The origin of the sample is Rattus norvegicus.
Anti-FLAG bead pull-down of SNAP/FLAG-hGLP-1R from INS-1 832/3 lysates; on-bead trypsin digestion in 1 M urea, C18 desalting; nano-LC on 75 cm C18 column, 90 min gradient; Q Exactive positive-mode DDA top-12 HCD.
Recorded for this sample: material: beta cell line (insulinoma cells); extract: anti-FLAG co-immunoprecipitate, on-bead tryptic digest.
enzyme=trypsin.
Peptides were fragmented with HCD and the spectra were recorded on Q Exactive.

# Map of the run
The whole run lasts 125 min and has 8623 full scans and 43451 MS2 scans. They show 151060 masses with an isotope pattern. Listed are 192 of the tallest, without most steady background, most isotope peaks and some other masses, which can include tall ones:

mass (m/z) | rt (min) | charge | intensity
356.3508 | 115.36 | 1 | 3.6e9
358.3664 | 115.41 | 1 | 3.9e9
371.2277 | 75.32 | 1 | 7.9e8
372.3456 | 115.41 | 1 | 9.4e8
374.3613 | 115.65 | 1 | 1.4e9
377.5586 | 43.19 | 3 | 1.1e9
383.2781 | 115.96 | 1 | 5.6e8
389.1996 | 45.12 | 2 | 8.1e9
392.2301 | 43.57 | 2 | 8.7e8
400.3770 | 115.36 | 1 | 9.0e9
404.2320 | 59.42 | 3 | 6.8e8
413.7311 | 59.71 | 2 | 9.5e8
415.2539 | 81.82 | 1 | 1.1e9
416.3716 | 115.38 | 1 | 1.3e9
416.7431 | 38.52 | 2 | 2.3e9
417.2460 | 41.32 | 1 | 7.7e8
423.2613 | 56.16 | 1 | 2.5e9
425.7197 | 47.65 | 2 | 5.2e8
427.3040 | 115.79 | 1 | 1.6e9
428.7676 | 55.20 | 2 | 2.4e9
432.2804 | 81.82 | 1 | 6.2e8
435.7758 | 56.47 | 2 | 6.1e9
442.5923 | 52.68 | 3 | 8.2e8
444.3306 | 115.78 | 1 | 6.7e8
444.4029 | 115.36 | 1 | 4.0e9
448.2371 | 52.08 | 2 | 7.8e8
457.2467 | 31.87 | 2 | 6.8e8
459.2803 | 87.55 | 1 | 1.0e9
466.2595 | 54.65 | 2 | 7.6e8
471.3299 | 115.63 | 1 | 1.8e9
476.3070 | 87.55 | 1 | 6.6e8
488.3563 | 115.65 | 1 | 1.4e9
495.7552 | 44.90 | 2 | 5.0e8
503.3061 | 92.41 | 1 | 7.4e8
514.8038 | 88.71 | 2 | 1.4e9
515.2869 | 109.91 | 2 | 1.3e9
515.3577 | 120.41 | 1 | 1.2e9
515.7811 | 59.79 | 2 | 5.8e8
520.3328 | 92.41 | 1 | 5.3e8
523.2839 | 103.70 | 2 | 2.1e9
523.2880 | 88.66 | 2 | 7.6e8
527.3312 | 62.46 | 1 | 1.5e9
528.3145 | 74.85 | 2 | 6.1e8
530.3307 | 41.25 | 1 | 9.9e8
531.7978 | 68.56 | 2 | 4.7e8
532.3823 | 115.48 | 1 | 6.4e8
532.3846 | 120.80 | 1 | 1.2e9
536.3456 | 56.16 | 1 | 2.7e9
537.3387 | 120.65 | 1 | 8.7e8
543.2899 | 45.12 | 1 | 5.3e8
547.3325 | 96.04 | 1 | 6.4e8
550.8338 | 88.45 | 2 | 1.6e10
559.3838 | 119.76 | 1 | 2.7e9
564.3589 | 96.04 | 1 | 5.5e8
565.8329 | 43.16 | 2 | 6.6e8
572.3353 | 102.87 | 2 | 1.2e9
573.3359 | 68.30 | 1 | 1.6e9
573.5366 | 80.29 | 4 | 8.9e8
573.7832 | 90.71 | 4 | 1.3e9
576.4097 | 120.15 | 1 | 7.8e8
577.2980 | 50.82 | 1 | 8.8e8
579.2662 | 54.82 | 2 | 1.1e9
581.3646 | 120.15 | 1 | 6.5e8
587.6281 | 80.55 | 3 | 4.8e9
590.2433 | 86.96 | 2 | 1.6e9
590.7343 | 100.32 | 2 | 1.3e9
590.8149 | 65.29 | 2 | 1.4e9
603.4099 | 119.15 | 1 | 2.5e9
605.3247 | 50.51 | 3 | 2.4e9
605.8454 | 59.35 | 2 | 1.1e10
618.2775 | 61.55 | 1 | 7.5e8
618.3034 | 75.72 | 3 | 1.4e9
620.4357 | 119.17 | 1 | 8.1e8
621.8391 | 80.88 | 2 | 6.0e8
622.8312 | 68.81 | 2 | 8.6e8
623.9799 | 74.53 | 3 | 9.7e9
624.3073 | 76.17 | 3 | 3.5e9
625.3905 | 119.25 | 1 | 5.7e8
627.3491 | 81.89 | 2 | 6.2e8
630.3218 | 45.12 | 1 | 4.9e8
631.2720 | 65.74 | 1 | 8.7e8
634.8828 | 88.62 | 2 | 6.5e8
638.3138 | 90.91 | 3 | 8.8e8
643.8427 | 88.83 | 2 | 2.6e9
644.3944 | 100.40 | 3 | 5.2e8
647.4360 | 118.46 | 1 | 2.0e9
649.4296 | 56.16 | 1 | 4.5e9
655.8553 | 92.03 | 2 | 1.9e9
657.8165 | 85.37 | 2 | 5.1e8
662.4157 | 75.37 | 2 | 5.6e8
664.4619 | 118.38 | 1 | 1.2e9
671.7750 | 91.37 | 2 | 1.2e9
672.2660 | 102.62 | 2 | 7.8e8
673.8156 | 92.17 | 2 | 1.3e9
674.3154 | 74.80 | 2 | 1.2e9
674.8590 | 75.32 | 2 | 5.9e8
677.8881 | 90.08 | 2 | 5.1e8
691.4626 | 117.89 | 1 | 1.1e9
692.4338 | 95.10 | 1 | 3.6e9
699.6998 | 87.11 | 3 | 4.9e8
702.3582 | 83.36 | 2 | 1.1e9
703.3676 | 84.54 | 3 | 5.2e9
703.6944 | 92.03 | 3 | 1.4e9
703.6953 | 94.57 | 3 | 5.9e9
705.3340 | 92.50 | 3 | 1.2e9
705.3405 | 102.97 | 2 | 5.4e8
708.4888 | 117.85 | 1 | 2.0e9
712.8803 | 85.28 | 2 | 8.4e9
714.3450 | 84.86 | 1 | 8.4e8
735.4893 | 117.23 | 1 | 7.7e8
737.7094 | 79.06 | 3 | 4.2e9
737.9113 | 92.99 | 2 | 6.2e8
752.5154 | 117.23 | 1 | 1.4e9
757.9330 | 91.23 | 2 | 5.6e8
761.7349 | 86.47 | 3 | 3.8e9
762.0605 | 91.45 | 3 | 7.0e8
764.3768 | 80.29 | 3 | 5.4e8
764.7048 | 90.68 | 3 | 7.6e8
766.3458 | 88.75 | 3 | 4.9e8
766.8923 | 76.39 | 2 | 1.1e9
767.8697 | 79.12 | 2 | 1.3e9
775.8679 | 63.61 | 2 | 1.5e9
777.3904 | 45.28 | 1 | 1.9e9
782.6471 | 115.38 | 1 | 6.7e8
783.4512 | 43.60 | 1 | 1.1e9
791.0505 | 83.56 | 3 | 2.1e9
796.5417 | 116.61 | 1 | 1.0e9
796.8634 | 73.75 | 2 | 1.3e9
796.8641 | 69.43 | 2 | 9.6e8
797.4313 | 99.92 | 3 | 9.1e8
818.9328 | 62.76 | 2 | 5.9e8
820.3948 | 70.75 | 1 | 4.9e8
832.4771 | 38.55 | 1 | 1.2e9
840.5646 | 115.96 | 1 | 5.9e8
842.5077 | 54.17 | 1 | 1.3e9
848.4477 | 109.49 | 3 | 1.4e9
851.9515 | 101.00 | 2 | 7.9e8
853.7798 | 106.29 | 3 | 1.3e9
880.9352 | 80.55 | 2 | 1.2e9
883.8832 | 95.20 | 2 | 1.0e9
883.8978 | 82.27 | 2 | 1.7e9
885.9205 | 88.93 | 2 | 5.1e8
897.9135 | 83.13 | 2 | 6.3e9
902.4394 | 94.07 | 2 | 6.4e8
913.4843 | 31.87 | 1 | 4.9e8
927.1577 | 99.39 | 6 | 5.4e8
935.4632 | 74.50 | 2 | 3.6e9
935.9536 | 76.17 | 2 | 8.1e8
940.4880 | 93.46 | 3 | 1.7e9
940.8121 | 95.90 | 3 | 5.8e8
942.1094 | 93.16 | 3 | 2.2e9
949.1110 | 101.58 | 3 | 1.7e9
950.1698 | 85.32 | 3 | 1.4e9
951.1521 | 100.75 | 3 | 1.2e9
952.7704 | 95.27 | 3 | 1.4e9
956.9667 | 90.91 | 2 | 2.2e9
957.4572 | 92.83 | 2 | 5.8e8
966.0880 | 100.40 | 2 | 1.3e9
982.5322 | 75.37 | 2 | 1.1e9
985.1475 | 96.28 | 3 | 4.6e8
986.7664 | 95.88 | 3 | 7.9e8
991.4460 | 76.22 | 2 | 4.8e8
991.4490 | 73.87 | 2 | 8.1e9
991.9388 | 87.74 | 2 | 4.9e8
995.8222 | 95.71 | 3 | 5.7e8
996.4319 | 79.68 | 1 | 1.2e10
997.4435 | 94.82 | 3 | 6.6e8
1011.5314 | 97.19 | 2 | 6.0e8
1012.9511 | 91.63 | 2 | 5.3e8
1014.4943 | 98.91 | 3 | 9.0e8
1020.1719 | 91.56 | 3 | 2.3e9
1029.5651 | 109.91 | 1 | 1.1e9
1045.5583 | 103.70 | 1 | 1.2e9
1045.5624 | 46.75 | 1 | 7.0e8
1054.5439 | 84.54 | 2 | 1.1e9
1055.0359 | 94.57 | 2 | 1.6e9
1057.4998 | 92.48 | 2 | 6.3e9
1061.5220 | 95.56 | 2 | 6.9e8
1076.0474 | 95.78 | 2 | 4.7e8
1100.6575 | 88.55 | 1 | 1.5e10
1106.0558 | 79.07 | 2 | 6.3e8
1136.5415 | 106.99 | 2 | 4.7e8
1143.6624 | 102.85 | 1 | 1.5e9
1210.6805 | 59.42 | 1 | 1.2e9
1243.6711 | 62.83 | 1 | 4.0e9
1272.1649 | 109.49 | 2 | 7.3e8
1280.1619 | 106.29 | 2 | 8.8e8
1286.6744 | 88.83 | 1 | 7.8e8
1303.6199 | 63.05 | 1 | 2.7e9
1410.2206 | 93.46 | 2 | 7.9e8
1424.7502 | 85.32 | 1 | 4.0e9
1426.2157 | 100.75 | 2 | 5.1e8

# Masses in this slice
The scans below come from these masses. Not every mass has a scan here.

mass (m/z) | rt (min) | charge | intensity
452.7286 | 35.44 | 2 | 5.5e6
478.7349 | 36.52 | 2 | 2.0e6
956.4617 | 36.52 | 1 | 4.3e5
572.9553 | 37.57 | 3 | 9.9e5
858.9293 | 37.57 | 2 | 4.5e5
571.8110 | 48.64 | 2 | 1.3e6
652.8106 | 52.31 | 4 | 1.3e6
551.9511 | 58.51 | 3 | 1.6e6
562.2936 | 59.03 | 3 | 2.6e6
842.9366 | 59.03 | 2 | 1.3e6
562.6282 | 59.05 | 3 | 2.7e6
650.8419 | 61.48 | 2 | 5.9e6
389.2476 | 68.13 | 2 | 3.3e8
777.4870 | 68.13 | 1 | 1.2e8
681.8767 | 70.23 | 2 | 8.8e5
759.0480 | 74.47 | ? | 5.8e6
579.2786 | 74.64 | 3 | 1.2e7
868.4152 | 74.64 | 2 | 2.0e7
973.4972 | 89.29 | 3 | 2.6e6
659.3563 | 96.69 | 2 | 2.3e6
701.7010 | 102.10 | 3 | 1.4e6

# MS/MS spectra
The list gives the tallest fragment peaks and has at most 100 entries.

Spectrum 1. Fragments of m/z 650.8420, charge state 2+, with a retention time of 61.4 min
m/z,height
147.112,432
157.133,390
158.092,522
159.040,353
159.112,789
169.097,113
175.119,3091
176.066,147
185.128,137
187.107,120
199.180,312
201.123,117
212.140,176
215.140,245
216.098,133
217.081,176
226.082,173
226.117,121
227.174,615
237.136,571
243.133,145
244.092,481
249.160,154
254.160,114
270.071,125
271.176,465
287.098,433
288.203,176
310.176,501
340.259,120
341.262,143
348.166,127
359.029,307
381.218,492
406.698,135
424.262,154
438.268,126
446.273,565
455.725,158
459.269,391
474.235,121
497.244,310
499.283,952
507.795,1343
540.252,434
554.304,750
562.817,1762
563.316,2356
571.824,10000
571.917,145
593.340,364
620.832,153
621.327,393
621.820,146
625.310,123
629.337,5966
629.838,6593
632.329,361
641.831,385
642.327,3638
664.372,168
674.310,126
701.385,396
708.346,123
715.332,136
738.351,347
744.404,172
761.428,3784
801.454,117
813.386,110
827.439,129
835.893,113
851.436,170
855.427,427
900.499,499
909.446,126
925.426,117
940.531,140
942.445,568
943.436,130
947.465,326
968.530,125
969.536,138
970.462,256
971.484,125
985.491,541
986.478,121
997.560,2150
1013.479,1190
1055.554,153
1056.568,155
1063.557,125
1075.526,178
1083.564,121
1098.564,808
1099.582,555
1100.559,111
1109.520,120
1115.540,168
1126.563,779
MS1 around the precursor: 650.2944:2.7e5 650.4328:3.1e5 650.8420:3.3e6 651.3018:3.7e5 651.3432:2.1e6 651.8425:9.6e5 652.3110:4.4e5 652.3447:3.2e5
What each peak is:
ion	m/z
y1 +R	175.119
y2 +I	288.203
y4 +SA	446.273
y5 +F	593.340
y6 +A	664.372
y7 +P	761.428
y7(2+)	381.218
y8(2+) +R	459.269
y9(2+) +P	507.795
y10(2+) +Q	571.824
b1 +[Carbamyl]-D	159.040
b2 +Q	287.098
b4 +PR	540.252
b6 +PA	708.346
b8 +FS	942.445
b9 +A	1013.479
b10 +I	1126.563
y1-NH3	158.092
y2-NH3	271.176
y7-NH3	744.404
y8-NH3	900.499
y9-NH3	997.560
y9-NH3(2+)	499.283
y10-H2O(2+)	562.817
y10-NH3(2+)	563.316
b2-NH3	270.071
a10	1098.564
precursor-H2O(2+)	641.831
precursor-NH3(2+)	642.327
AI-CO internal	157.133
PA internal	169.097
AI internal	185.128
QP internal	226.117
PR internal	254.160
PAFSA internal	474.235
Peptide: [Carbamyl]-DQPRPAFSAIR (confidence 0.80)

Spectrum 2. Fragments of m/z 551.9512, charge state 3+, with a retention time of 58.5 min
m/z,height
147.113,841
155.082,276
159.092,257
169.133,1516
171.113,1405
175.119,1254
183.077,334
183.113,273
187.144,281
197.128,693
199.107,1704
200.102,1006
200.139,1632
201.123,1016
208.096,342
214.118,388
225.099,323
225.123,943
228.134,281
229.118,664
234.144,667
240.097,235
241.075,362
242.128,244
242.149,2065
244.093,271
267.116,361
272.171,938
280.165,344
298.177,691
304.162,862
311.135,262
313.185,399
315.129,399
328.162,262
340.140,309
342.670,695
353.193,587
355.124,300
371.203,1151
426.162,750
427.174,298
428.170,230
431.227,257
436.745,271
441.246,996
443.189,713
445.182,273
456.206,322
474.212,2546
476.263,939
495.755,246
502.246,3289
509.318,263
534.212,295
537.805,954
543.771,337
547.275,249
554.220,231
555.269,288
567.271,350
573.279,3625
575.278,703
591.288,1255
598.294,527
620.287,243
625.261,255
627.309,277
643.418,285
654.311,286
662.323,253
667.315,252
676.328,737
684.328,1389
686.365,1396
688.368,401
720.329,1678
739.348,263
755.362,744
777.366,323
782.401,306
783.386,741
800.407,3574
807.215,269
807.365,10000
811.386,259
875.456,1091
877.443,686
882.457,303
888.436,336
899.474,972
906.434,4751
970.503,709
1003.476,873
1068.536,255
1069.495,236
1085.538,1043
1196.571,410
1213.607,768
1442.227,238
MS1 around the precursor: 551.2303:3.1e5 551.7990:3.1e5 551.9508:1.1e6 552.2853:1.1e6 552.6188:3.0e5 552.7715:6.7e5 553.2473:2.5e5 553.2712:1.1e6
What each peak is:
ion	m/z
y1 +K	147.113
y2 +S	234.144
y3 +H	371.203
y4 +C	474.212
y5 +V	573.279
y6 +I	686.365
y7 +N	800.407
y8 +V	899.474
y9 +A	970.503
y10 +D	1085.538
y11 +Q	1213.607
b2 +LQ	242.149
b3 +A	313.185
b4 +Q	441.246
b6 +QD	684.328
b7 +A	755.362
y3-H2O	353.193
y4-H2O	456.206
y5-H2O	555.269
y7-H2O	782.401
y7-NH3	783.386
y8-NH3	882.457
y11-NH3	1196.571
y11-H2O(2+)	598.294
y12-H2O(2+)	662.323
b2-NH3	225.123
QDA internal	315.129
QAQ internal	328.162
VCH internal	340.140
VCHS internal	427.174
AQQD internal	443.189
Peptide: LQAQQDAVNIVCHSK (confidence 0.99)

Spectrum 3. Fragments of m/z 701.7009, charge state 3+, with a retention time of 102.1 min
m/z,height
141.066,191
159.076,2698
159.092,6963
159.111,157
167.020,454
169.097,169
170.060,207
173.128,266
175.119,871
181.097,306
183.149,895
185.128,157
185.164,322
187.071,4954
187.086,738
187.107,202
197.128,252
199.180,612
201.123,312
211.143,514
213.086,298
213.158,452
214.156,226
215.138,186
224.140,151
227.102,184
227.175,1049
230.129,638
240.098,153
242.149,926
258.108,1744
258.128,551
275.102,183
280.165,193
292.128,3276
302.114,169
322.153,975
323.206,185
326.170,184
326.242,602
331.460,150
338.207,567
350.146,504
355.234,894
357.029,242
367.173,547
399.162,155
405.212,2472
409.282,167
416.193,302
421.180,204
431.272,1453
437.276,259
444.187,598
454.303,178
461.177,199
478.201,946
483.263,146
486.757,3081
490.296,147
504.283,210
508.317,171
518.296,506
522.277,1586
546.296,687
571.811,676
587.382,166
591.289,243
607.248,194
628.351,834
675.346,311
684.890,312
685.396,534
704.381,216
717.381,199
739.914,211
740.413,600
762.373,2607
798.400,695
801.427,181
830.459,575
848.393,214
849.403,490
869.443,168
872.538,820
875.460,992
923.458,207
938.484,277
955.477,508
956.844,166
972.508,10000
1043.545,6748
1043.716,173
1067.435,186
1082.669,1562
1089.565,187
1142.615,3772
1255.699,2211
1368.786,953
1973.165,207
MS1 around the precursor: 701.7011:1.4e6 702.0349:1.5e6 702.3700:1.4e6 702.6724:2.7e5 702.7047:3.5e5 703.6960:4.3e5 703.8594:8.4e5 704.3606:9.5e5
What each peak is:
ion	m/z
y1 +R	175.119
y3 +QK	431.272
y4 +D	546.296
y5 +E	675.346
y6 +S	762.373
y7 +L	875.460
y8 +P	972.508
y8(2+)	486.757
y9 +A	1043.545
y9(2+)	522.277
y10 +V	1142.615
y10(2+)	571.811
y11 +L	1255.699
y11(2+)	628.351
y12 +L	1368.786
y12(2+)	684.890
y14(2+) +YQ	830.459
b2 +DA	187.071
b3 +A	258.108
b4 +W	444.187
b5 +Y	607.248
b7 +QL	848.393
y8-NH3	955.477
y13-H2O(2+)	739.914
y13-NH3(2+)	740.413
b3-H2O	240.098
a2	159.076
a4	416.193
AP internal	169.097
LS-CO internal	173.128
PL-CO internal	183.149
LV-CO internal	185.164
LL-CO internal	199.180
LS internal	201.123
PL internal	211.143
LV internal	213.158
QL-CO internal	214.156
LL internal	227.175
QL internal	242.149
YQ internal	292.128
LLV internal	326.242
QLL internal	355.234
YQL internal	405.212
QLLV internal	454.303
YQLL internal	518.296
WYQL internal	591.289
Imm-W	159.092
Peptide: DAAWYQLLVAPLSEDQKR (confidence 0.99)

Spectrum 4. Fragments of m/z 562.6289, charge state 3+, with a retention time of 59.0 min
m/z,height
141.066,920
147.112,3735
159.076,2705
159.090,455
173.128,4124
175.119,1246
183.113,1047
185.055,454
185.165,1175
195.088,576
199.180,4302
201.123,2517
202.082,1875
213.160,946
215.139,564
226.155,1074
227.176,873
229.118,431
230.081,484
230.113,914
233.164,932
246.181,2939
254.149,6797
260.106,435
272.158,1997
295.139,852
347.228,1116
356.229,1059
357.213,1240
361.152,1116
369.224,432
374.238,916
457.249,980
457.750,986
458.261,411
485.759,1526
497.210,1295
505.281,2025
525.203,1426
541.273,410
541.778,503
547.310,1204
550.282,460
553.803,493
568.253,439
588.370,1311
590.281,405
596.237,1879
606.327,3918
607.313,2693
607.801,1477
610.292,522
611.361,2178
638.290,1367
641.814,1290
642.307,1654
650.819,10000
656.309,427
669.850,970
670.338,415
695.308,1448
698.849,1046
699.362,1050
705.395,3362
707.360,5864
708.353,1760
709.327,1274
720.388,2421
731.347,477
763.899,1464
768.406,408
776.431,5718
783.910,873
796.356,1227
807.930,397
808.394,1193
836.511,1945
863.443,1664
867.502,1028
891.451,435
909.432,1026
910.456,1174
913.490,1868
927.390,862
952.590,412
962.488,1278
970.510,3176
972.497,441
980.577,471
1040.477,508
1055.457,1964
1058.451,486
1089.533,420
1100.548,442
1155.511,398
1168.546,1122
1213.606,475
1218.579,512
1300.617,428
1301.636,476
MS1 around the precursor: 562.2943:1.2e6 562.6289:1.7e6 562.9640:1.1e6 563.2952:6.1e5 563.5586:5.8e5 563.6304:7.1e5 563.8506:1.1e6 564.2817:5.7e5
What each peak is:
ion	m/z
y1 +K	147.112
y2 +V	246.181
y3 +Q	374.238
y4 +M	505.281
y5 +T	606.327
y6 +V	705.395
y7 +A	776.431
y8 +H	913.490
y8(2+)	457.249
y9 +G	970.510
y9(2+)	485.759
y10(2+) +E	550.282
y11 +N	1213.606
y12 +S	1300.617
y12(2+)	650.819
y13(2+) +L	707.360
y14(2+) +L	763.899
b2 +AS	159.076
b3 +L	272.158
b9	909.432
y3-H2O	356.229
y3-NH3	357.213
y10-H2O(2+)	541.273
y12-H2O(2+)	641.814
y12-NH3(2+)	642.307
y13-NH3(2+)	698.849
b2-H2O	141.066
b3-H2O	254.149
SL-CO internal	173.128
SL-H2O internal	183.113
GH internal	195.088
LL-CO internal	199.180
SL internal	201.123
SN internal	202.082
LL internal	227.176
MQ internal	260.106
TMQ internal	361.152
y8(2+) isotope	457.750
y10-H2O(2+) isotope	541.778
Peptide: ASLLSNEGHAVTMQVK via the M+1 peak (confidence 0.99)

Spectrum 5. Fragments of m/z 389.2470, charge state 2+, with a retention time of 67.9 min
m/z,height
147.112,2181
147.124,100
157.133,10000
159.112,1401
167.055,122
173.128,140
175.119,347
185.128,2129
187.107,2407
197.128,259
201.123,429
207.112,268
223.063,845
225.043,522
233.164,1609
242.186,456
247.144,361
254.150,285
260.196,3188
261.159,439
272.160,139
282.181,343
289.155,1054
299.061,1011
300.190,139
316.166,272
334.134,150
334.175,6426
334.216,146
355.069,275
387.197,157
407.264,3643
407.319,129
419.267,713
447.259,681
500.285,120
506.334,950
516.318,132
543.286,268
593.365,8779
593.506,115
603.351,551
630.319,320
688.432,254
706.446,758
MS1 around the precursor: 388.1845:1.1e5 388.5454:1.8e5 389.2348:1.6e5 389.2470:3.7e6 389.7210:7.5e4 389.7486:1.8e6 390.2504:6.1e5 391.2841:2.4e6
What each peak is:
ion	m/z
y1 +K	147.112
y2 +I	260.196
y3 +F	407.264
y4 +V	506.334
y5 +S	593.365
y6 +L	706.446
b2 +AL	185.128
b3 +S	272.160
y2-H2O	242.186
y6-H2O	688.432
b3-H2O	254.150
b5-H2O	500.285
a2	157.133
SV-CO internal	159.112
LS-CO internal	173.128
SV internal	187.107
LS internal	201.123
FI-CO internal	233.164
VF internal	247.144
FI internal	261.159
LSV-H2O internal	282.181
LSV internal	300.190
SVF-H2O internal	316.166
SVF internal	334.175
LSVF internal	447.259
Peptide: ALSVFIK (confidence 0.95)

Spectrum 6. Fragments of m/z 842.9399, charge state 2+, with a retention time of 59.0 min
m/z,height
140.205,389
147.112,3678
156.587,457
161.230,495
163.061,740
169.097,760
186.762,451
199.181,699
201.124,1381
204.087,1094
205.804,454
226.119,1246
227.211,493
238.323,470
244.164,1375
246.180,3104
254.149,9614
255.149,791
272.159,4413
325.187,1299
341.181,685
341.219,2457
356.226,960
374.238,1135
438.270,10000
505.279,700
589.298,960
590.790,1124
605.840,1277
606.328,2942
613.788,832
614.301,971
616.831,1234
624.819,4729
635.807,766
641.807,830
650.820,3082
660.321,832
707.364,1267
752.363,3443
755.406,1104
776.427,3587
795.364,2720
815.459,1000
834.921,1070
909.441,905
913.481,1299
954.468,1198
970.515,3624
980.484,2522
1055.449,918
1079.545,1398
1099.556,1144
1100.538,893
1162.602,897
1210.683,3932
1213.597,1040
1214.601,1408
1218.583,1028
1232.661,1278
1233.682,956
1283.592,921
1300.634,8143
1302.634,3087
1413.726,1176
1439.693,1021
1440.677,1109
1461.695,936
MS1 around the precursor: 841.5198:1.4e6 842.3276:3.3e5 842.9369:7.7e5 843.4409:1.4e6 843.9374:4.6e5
What each peak is:
ion	m/z
y1 +K	147.112
y2 +V	246.180
y3 +Q	374.238
y4 +M	505.279
y5 +T	606.328
y7 +AV	776.427
y8 +H	913.481
y9 +G	970.515
y10 +E	1099.556
y11 +N	1213.597
y12 +S	1300.634
y12(2+)	650.820
y13 +L	1413.726
y13(2+)	707.364
b3 +ASL	272.159
b9	909.441
b10 +A	980.484
b11 +V	1079.545
b12(2+) +T	590.790
b14 +MQ	1439.693
y3-H2O	356.226
y5-NH3	589.298
y12-NH3	1283.592
y12-H2O(2+)	641.807
b3-H2O	254.149
b12-H2O	1162.602
a3	244.164
SL internal	201.124
y11 isotope	1214.601
Peptide: ASLLSNEGHAVTMQVK (confidence 0.99)

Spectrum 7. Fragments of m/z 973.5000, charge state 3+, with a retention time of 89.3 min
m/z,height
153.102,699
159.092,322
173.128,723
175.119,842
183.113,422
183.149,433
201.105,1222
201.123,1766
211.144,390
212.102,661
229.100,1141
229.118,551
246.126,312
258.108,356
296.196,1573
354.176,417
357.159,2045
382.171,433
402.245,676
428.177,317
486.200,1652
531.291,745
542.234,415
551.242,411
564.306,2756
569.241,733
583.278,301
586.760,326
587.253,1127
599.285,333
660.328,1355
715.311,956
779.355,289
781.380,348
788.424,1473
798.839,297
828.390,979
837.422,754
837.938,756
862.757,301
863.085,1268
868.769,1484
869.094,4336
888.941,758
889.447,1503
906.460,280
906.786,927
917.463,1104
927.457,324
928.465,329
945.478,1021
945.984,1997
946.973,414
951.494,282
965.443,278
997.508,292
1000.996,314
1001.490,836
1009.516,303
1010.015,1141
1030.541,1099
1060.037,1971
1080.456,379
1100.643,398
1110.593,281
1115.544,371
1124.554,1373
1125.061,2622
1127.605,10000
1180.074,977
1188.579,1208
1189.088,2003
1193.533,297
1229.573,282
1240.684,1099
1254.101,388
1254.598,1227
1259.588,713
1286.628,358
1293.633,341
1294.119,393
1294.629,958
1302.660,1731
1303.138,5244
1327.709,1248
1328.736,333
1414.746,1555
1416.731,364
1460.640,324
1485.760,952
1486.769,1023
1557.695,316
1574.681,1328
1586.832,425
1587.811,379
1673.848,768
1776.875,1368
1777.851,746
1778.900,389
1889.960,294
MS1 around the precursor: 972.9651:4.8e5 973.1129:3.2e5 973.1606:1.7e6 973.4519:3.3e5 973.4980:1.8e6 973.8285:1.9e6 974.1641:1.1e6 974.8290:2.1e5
What each peak is:
ion	m/z
y1 +R	175.119
y3 +QV	402.245
y4 +E	531.291
y5 +E	660.328
y6 +K	788.424
y7 +E	917.463
y8 +L	1030.541
y9 +P	1127.605
y9(2+)	564.306
y10 +L	1240.684
y11 +S	1327.709
y12 +S	1414.746
y14 +TA	1586.832
y15 +S	1673.848
y16 +C	1776.875
y16(2+)	888.941
y17 +L	1889.960
y17(2+)	945.478
y18(2+) +Q	1009.516
y19(2+) +T	1060.037
y20(2+) +E	1124.554
y21(2+) +Q	1188.579
y22(2+) +M	1254.101
b2 +LS	201.123
y9-NH3	1110.593
y18-NH3(2+)	1000.996
y20-H2O(2+)	1115.544
y21-NH3(2+)	1180.074
y23-H2O(2+)	1293.633
y23-NH3(2+)	1294.119
b2-H2O	183.113
b3-H2O	296.196
b7-H2O	781.380
a2	173.128
LP-CO internal	183.149
PM-CO internal	201.105
LP internal	211.144
PM internal	229.100
QE internal	258.108
PMQ internal	357.159
PMQE internal	486.200
PMQETQ internal	715.311
y16(2+) isotope	889.447
y17(2+) isotope	945.984
y18-NH3(2+) isotope	1001.490
y18(2+) isotope	1010.015
y20(2+) isotope	1125.061
y21(2+) isotope	1189.088
y22(2+) isotope	1254.598
y23-NH3(2+) isotope	1294.629
Peptide: LSLPMQETQLCSTASSLPLEKEEQVR via the M+1 peak (confidence 0.65) / LSLPMQ[Deamidated]ETQLCSTASSLPLEKEEQVR (confidence 0.25)
A deamidated peptide is hard to tell from a heavier isotope of the unmodified one.

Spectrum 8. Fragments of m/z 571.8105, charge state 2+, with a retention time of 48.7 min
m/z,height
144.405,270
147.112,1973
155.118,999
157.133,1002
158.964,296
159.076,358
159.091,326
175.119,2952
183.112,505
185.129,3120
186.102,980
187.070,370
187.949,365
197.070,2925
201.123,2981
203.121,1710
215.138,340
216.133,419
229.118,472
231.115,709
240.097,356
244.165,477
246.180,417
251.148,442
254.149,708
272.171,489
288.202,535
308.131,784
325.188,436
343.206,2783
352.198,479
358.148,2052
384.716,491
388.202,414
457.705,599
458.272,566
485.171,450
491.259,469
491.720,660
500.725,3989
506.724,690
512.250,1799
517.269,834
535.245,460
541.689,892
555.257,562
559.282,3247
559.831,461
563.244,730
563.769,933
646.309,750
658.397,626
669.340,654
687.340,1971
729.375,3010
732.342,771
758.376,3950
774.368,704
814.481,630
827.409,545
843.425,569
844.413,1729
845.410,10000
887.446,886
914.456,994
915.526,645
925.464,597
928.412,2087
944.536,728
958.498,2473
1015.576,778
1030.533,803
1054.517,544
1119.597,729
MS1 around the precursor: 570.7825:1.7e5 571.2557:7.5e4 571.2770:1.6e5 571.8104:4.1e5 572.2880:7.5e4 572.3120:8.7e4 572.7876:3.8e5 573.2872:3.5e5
What each peak is:
ion	m/z
y1 +R	175.119
y3 +PA	343.206
y5 +SE	559.282
y6 +Q	687.340
y7 +A	758.376
y8 +S	845.410
y9 +I	958.498
b2 +LA	185.129
y6-H2O	669.340
y8-H2O	827.409
a2	157.133
Peptide: LAISAQSEPAR (confidence 0.99)

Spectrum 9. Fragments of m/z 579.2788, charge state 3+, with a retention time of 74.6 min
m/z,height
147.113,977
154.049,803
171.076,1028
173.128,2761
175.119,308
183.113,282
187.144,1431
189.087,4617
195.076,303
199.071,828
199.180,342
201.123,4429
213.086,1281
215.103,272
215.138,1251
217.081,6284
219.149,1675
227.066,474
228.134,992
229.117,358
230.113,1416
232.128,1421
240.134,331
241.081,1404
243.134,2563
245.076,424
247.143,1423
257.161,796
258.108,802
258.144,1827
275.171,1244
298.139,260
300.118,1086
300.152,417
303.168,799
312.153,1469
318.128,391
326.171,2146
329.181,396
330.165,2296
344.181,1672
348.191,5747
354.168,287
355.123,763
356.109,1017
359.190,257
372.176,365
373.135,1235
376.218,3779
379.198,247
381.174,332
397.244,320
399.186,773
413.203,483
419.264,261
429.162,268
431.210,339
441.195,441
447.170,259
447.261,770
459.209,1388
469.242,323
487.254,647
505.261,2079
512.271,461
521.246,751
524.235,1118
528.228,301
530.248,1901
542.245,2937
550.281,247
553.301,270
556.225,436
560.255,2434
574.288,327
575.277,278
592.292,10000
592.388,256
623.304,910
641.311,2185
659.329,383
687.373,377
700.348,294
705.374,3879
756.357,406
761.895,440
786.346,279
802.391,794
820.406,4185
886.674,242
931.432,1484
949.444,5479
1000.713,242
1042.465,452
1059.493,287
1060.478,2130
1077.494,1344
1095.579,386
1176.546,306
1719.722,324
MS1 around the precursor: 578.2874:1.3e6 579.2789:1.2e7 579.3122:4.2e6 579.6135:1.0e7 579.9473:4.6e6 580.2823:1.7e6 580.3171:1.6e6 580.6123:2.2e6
What each peak is:
ion	m/z
y1 +K	147.113
y2 +Q	275.171
y3 +T	376.218
y4 +E	505.261
y5 +S	592.292
y6 +L	705.374
y7 +D	820.406
y8 +E	949.444
y9 +Q	1077.494
b2 +SE	217.081
b3 +L	330.165
b4 +E	459.209
b5 +T	560.255
b6 +V	659.329
y2-H2O	257.161
y2-NH3	258.144
y3-NH3	359.190
y4-H2O	487.254
y7-H2O	802.391
y8-H2O	931.432
y9-H2O	1059.493
y9-NH3	1060.478
y9-H2O(2+)	530.248
b2-H2O	199.071
b3-H2O	312.153
b4-H2O	441.195
b5-H2O	542.245
b6-H2O	641.311
a2	189.087
a4	431.210
TV-CO internal	173.128
TV-H2O internal	183.113
TV internal	201.123
EL-CO internal	215.138
ED-H2O internal	227.066
VQ internal	228.134
DL internal	229.117
TQ internal	230.113
EL internal	243.134
ED internal	245.076
QE internal	258.108
SET-H2O internal	300.118
SET internal	318.128
LET-H2O internal	326.171
TVQ internal	329.181
LET internal	344.181
ELE-H2O internal	354.168
QED-H2O internal	355.123
ELE internal	372.176
QED internal	373.135
Peptide: SELETVQEDLSETQK (confidence 0.99)

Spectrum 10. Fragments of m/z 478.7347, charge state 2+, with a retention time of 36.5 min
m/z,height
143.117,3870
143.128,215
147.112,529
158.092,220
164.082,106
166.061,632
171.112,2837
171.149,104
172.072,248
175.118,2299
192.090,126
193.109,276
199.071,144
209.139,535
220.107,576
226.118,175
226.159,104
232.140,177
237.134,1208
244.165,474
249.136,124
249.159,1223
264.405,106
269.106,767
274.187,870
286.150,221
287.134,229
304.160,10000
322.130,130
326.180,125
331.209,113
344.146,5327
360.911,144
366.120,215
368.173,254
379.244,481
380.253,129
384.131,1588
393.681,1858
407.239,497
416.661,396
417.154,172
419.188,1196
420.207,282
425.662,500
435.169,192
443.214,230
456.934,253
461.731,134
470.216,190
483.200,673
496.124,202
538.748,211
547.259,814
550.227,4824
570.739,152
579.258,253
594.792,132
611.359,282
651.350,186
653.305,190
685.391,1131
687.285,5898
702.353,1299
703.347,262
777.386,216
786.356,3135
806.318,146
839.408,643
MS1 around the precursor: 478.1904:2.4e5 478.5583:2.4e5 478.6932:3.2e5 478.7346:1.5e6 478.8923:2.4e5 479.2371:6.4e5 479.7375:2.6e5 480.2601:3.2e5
What each peak is:
ion	m/z
y1 +R	175.118
y2 +E	304.160
y3 +D	419.188
y4 +M	550.227
y5 +H	687.285
y5(2+)	344.146
y6 +V	786.356
y6(2+)	393.681
y7(2+) +V	443.214
b2 +AV	171.112
b4 +VH	407.239
b6 +MD	653.305
y1-NH3	158.092
y2-H2O	286.150
y2-NH3	287.134
a2	143.117
a4	379.244
precursor-NH3(2+)	470.216
VH-CO internal	209.139
VH internal	237.134
HM internal	269.106
VHM internal	368.173
HMD internal	384.131
VHMD internal	483.200
Peptide: AVVHMDER (confidence 0.99)

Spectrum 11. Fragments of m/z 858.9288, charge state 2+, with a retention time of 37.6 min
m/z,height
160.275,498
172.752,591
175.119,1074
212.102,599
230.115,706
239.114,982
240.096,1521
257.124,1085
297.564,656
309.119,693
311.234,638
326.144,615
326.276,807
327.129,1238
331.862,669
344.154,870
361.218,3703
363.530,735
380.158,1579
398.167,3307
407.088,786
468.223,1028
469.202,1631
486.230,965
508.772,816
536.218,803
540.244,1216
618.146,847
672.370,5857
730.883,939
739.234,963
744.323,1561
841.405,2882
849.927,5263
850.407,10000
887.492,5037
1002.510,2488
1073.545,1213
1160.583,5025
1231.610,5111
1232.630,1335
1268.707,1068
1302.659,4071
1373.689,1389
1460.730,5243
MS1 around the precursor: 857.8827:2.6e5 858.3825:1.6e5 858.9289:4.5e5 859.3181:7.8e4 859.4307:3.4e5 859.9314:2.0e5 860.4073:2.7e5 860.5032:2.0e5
What each peak is:
ion	m/z
y1 +R	175.119
y3 +VS	361.218
y6 +PVD	672.370
y8 +SK	887.492
y9 +D	1002.510
y10 +A	1073.545
y11 +S	1160.583
y12 +A	1231.610
y13 +A	1302.659
y14 +A	1373.689
y15 +S	1460.730
b2 +QQ	257.124
b3 +S	344.154
b5 +AA	486.230
b2-H2O	239.114
b2-NH3	240.096
b3-H2O	326.144
b3-NH3	327.129
b4-NH3	398.167
b5-H2O	468.223
b5-NH3	469.202
b6-NH3	540.244
precursor-H2O(2+)	849.927
precursor-NH3(2+)	850.407
Peptide: QQSAAASADSKPVDVSR (confidence 0.99)

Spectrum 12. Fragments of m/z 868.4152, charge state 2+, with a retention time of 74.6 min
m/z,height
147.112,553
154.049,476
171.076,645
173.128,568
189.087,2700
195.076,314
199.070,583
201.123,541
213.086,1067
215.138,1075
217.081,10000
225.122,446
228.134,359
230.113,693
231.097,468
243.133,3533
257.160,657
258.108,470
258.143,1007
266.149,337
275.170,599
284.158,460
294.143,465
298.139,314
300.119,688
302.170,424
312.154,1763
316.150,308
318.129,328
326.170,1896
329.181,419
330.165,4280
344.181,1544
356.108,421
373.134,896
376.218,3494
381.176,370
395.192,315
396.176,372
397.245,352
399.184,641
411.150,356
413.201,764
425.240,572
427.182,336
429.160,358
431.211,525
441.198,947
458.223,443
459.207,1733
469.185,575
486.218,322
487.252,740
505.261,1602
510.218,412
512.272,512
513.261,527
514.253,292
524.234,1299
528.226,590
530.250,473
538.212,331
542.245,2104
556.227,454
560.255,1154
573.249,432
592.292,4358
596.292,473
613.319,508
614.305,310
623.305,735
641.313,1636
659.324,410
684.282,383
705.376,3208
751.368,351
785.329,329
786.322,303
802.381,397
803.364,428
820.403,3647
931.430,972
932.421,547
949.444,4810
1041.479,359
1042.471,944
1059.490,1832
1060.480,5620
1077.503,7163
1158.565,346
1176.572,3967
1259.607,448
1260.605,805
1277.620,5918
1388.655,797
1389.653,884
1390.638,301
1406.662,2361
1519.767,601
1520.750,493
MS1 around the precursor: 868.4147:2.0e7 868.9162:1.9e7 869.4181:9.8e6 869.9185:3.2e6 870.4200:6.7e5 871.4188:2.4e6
Same neutral mass as scan 9, at another charge and at about the same time. Shared peaks include scan 9's y2, y3, y4, y5, y6, y7, y8 and y9.
What each peak is:
ion	m/z
y1 +K	147.112
y2 +Q	275.170
y3 +T	376.218
y4 +E	505.261
y5 +S	592.292
y6 +L	705.376
y7 +D	820.403
y8 +E	949.444
y9 +Q	1077.503
y10 +V	1176.572
y11 +T	1277.620
y12 +E	1406.662
b2 +SE	217.081
b3 +L	330.165
b4 +E	459.207
b5 +T	560.255
b6 +V	659.324
y2-H2O	257.160
y2-NH3	258.143
y4-H2O	487.252
y8-H2O	931.430
y8-NH3	932.421
y9-H2O	1059.490
y9-NH3	1060.480
y9-H2O(2+)	530.250
y10-H2O	1158.565
y11-H2O	1259.607
y12-H2O	1388.655
y13-H2O(2+)	751.368
b2-H2O	199.070
b3-H2O	312.154
b4-H2O	441.198
b5-H2O	542.245
b6-H2O	641.313
a2	189.087
a3	302.170
a4	431.211
TV-CO internal	173.128
TV internal	201.123
ET-H2O internal	213.086
EL-CO internal	215.138
EL-H2O internal	225.122
VQ internal	228.134
TQ internal	230.113
ET internal	231.097
EL internal	243.133
QE internal	258.108
DLS-H2O internal	298.139
SET-H2O internal	300.119
DLS internal	316.150
SET internal	318.129
LET-H2O internal	326.170
TVQ internal	329.181
LET internal	344.181
QED internal	373.134
ETVQ internal	458.223
QEDL internal	486.218
y12-H2O isotope	1389.653
Peptide: SELETVQEDLSETQK (confidence 0.99)

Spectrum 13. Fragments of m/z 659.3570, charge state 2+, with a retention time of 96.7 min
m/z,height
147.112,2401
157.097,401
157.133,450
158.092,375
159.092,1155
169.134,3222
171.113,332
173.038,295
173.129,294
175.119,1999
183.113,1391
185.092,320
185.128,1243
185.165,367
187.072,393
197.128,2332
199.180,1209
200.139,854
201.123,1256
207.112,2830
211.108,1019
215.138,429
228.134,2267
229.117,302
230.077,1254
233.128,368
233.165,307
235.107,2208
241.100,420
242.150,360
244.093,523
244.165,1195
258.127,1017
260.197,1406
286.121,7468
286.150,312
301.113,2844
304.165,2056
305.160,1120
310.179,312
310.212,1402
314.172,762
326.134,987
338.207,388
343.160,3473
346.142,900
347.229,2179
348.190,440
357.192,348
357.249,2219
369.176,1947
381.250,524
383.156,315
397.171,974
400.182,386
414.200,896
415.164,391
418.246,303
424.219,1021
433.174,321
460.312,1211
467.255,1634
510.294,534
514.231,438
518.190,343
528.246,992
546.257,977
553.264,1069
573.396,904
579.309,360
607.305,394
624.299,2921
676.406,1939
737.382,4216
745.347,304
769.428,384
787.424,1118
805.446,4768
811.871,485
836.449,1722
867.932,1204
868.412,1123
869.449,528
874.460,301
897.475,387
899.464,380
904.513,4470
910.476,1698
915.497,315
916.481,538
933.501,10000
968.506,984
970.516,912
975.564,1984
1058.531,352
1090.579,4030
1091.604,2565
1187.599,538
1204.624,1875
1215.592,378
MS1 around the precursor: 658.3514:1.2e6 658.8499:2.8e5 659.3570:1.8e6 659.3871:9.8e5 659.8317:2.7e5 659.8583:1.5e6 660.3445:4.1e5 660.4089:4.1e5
What each peak is:
ion	m/z
y1 +K	147.112
y2 +L	260.197
y3 +S	347.229
y4 +L	460.312
y5 +L	573.396
y6 +C	676.406
y7 +E	805.446
y8 +V	904.513
y10 +DA	1090.579
y11 +N	1204.624
b2 +IN	228.134
b3 +D	343.160
b4 +A	414.200
y11-NH3	1187.599
b2-NH3	211.108
b3-NH3	326.134
b4-NH3	397.171
b6-H2O	624.299
a2	200.139
NDA internal	301.113
ECL internal	346.142
NDAV internal	400.182
Peptide: INDAVECLLSLK (confidence 0.99)

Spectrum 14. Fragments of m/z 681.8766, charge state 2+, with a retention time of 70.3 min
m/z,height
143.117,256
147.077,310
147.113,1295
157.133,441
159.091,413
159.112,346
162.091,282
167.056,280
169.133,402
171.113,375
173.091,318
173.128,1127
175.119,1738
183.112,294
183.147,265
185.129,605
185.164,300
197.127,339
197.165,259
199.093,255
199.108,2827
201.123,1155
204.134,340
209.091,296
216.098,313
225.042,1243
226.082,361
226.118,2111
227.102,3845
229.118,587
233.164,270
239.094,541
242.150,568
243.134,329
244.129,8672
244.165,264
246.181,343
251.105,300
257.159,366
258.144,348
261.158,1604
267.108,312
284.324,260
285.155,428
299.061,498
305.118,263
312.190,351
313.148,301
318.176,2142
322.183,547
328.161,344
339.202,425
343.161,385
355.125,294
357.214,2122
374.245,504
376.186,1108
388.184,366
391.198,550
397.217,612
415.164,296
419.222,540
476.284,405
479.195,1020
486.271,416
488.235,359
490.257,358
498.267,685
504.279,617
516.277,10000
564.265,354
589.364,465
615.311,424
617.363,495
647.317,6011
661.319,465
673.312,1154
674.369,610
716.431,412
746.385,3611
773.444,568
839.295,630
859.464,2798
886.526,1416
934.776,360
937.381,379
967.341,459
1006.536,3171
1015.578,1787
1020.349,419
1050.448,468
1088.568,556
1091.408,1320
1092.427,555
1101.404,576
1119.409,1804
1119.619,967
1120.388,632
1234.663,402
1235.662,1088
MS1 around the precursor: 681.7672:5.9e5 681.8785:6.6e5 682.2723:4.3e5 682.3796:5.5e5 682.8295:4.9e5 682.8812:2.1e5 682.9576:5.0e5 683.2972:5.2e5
What each peak is:
ion	m/z
y1 +K	147.113
y2 +G	204.134
y3 +G	261.158
y4 +G	318.176
y5 +T	419.222
y6 +P	516.277
y7 +M	647.317
y8 +V	746.385
y9 +L	859.464
y10 +F	1006.536
y11 +I	1119.619
b2 +KD	244.129
b3 +I	357.214
b4 +F	504.279
b5 +L	617.363
b6 +V	716.431
y6-H2O	498.267
b2-H2O	226.118
b2-NH3	227.102
b3-H2O	339.202
b4-H2O	486.271
a4	476.284
PT-CO internal	171.113
PT internal	199.108
DI-CO internal	201.123
TGG internal	216.098
DI internal	229.118
PTGG internal	313.148
IFL internal	374.245
DIF internal	376.186
Peptide: KDIFLVMPTGGGK (confidence 0.99)

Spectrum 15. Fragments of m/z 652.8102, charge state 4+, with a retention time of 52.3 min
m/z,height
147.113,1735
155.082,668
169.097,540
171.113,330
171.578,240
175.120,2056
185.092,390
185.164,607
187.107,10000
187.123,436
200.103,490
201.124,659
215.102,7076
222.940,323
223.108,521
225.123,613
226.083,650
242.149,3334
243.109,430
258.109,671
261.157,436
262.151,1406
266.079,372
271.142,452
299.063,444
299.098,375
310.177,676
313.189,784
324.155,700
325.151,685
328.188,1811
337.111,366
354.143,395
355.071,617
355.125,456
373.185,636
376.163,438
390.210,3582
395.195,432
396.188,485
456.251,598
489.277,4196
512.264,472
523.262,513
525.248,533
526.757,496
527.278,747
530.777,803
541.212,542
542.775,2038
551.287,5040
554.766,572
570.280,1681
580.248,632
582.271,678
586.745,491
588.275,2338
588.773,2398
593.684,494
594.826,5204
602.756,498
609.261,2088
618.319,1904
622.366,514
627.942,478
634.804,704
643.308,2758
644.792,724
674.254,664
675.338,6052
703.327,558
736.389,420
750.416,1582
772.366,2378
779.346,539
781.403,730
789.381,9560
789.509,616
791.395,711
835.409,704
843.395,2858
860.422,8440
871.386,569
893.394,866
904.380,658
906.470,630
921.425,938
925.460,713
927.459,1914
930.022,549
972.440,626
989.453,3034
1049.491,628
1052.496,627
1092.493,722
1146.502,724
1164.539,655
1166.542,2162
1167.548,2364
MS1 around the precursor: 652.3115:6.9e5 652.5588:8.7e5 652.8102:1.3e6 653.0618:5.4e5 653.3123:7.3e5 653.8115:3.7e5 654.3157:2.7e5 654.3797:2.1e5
What each peak is:
ion	m/z
y1 +R	175.120
y2 +S	262.151
y3 +Q	390.210
y4 +V	489.277
y5 +E	618.319
y6 +G	675.338
y7 +N	789.381
y7(2+)	395.195
y8 +A	860.422
y9 +E	989.453
b2 +DV	215.102
b3 +L	328.188
b4 +Q	456.251
b5 +A	527.278
y3-NH3	373.185
y7-NH3	772.366
y8-NH3	843.395
y9-NH3	972.440
b3-H2O	310.177
b22-H2O(2+)	1164.539
a2	187.107
QA internal	200.103
LQ internal	242.149
QN internal	243.109
QE internal	258.109
QAA internal	271.142
Peptide: DVLQAAAAQHQDQNQEANGEVQSR via the M+1 peak (confidence 0.98)

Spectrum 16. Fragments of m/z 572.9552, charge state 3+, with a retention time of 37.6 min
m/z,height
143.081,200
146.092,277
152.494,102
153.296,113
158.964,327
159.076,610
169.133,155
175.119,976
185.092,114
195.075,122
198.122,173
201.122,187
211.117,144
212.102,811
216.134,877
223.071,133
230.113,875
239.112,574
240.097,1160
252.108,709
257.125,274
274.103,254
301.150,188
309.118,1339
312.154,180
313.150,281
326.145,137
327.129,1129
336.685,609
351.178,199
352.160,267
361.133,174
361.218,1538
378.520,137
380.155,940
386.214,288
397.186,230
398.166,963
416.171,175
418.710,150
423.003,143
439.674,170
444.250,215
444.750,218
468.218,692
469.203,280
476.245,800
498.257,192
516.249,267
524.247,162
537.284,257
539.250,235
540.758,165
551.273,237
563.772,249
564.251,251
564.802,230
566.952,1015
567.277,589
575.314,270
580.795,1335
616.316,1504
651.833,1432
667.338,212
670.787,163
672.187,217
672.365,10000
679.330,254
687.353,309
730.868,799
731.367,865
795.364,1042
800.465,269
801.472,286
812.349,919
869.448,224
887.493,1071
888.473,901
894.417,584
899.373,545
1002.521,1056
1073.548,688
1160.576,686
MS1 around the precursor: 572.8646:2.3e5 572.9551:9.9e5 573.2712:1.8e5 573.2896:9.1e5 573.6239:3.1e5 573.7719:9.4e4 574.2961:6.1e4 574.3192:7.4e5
The same neutral mass as scan 11, in a different charge state and at about the same time. Recurring here: scan 11's b2, y1, y3, y6, y8, y9, y10 and y11.
What each peak is:
ion	m/z
y1 +R	175.119
y3 +VS	361.218
y4 +D	476.245
y5 +V	575.314
y6 +P	672.365
y6(2+)	336.685
y7 +K	800.465
y8 +S	887.493
y8(2+)	444.250
y9 +D	1002.521
y10 +A	1073.548
y10(2+)	537.284
y11 +S	1160.576
y11(2+)	580.795
y12(2+) +A	616.316
y13(2+) +A	651.833
y14(2+) +A	687.353
y15(2+) +S	730.868
b2 +QQ	257.125
y4-NH3(2+)	230.113
b2-H2O	239.112
b2-NH3	240.097
b3-H2O	326.145
b3-NH3	327.129
b4-H2O	397.186
b4-NH3	398.166
b5-H2O	468.218
b5-NH3	469.203
b6-H2O	539.250
b9-H2O	812.349
precursor-H2O(3+)	566.952
precursor-NH3(3+)	567.277
AA internal	143.081
SA internal	159.076
SK-H2O internal	198.122
SK internal	216.134
SAD internal	274.103
SAAA internal	301.150
PVD internal	312.154
SADS internal	361.133
PVDVS internal	498.257
y8(2+) isotope	444.750
y15(2+) isotope	731.367
Peptide: QQSAAASADSKPVDVSR (confidence 0.99)

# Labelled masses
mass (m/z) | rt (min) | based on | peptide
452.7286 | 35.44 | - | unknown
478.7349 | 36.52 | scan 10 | AVVHMDER
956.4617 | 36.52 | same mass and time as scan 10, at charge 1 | AVVHMDER
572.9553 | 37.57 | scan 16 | QQSAAASADSKPVDVSR
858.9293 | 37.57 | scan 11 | QQSAAASADSKPVDVSR
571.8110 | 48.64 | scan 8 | LAISAQSEPAR
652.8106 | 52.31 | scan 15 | DVLQAAAAQHQDQNQEANGEVQSR via the M+1 peak
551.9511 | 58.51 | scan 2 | LQAQQDAVNIVCHSK
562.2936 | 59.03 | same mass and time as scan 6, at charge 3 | ASLLSNEGHAVTMQVK
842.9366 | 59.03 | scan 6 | ASLLSNEGHAVTMQVK
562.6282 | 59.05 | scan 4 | ASLLSNEGHAVTMQVK via the M+1 peak
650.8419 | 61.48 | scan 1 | [Carbamyl]-DQPRPAFSAIR (uncertain)
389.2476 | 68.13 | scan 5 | ALSVFIK
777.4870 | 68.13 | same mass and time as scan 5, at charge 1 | ALSVFIK
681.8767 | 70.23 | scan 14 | KDIFLVMPTGGGK
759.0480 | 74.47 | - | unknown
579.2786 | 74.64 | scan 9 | SELETVQEDLSETQK
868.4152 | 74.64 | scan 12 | SELETVQEDLSETQK
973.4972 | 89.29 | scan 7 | LSLPMQETQLCSTASSLPLEKEEQVR via the M+1 peak (uncertain)
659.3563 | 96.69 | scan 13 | INDAVECLLSLK
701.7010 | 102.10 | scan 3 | DAAWYQLLVAPLSEDQKR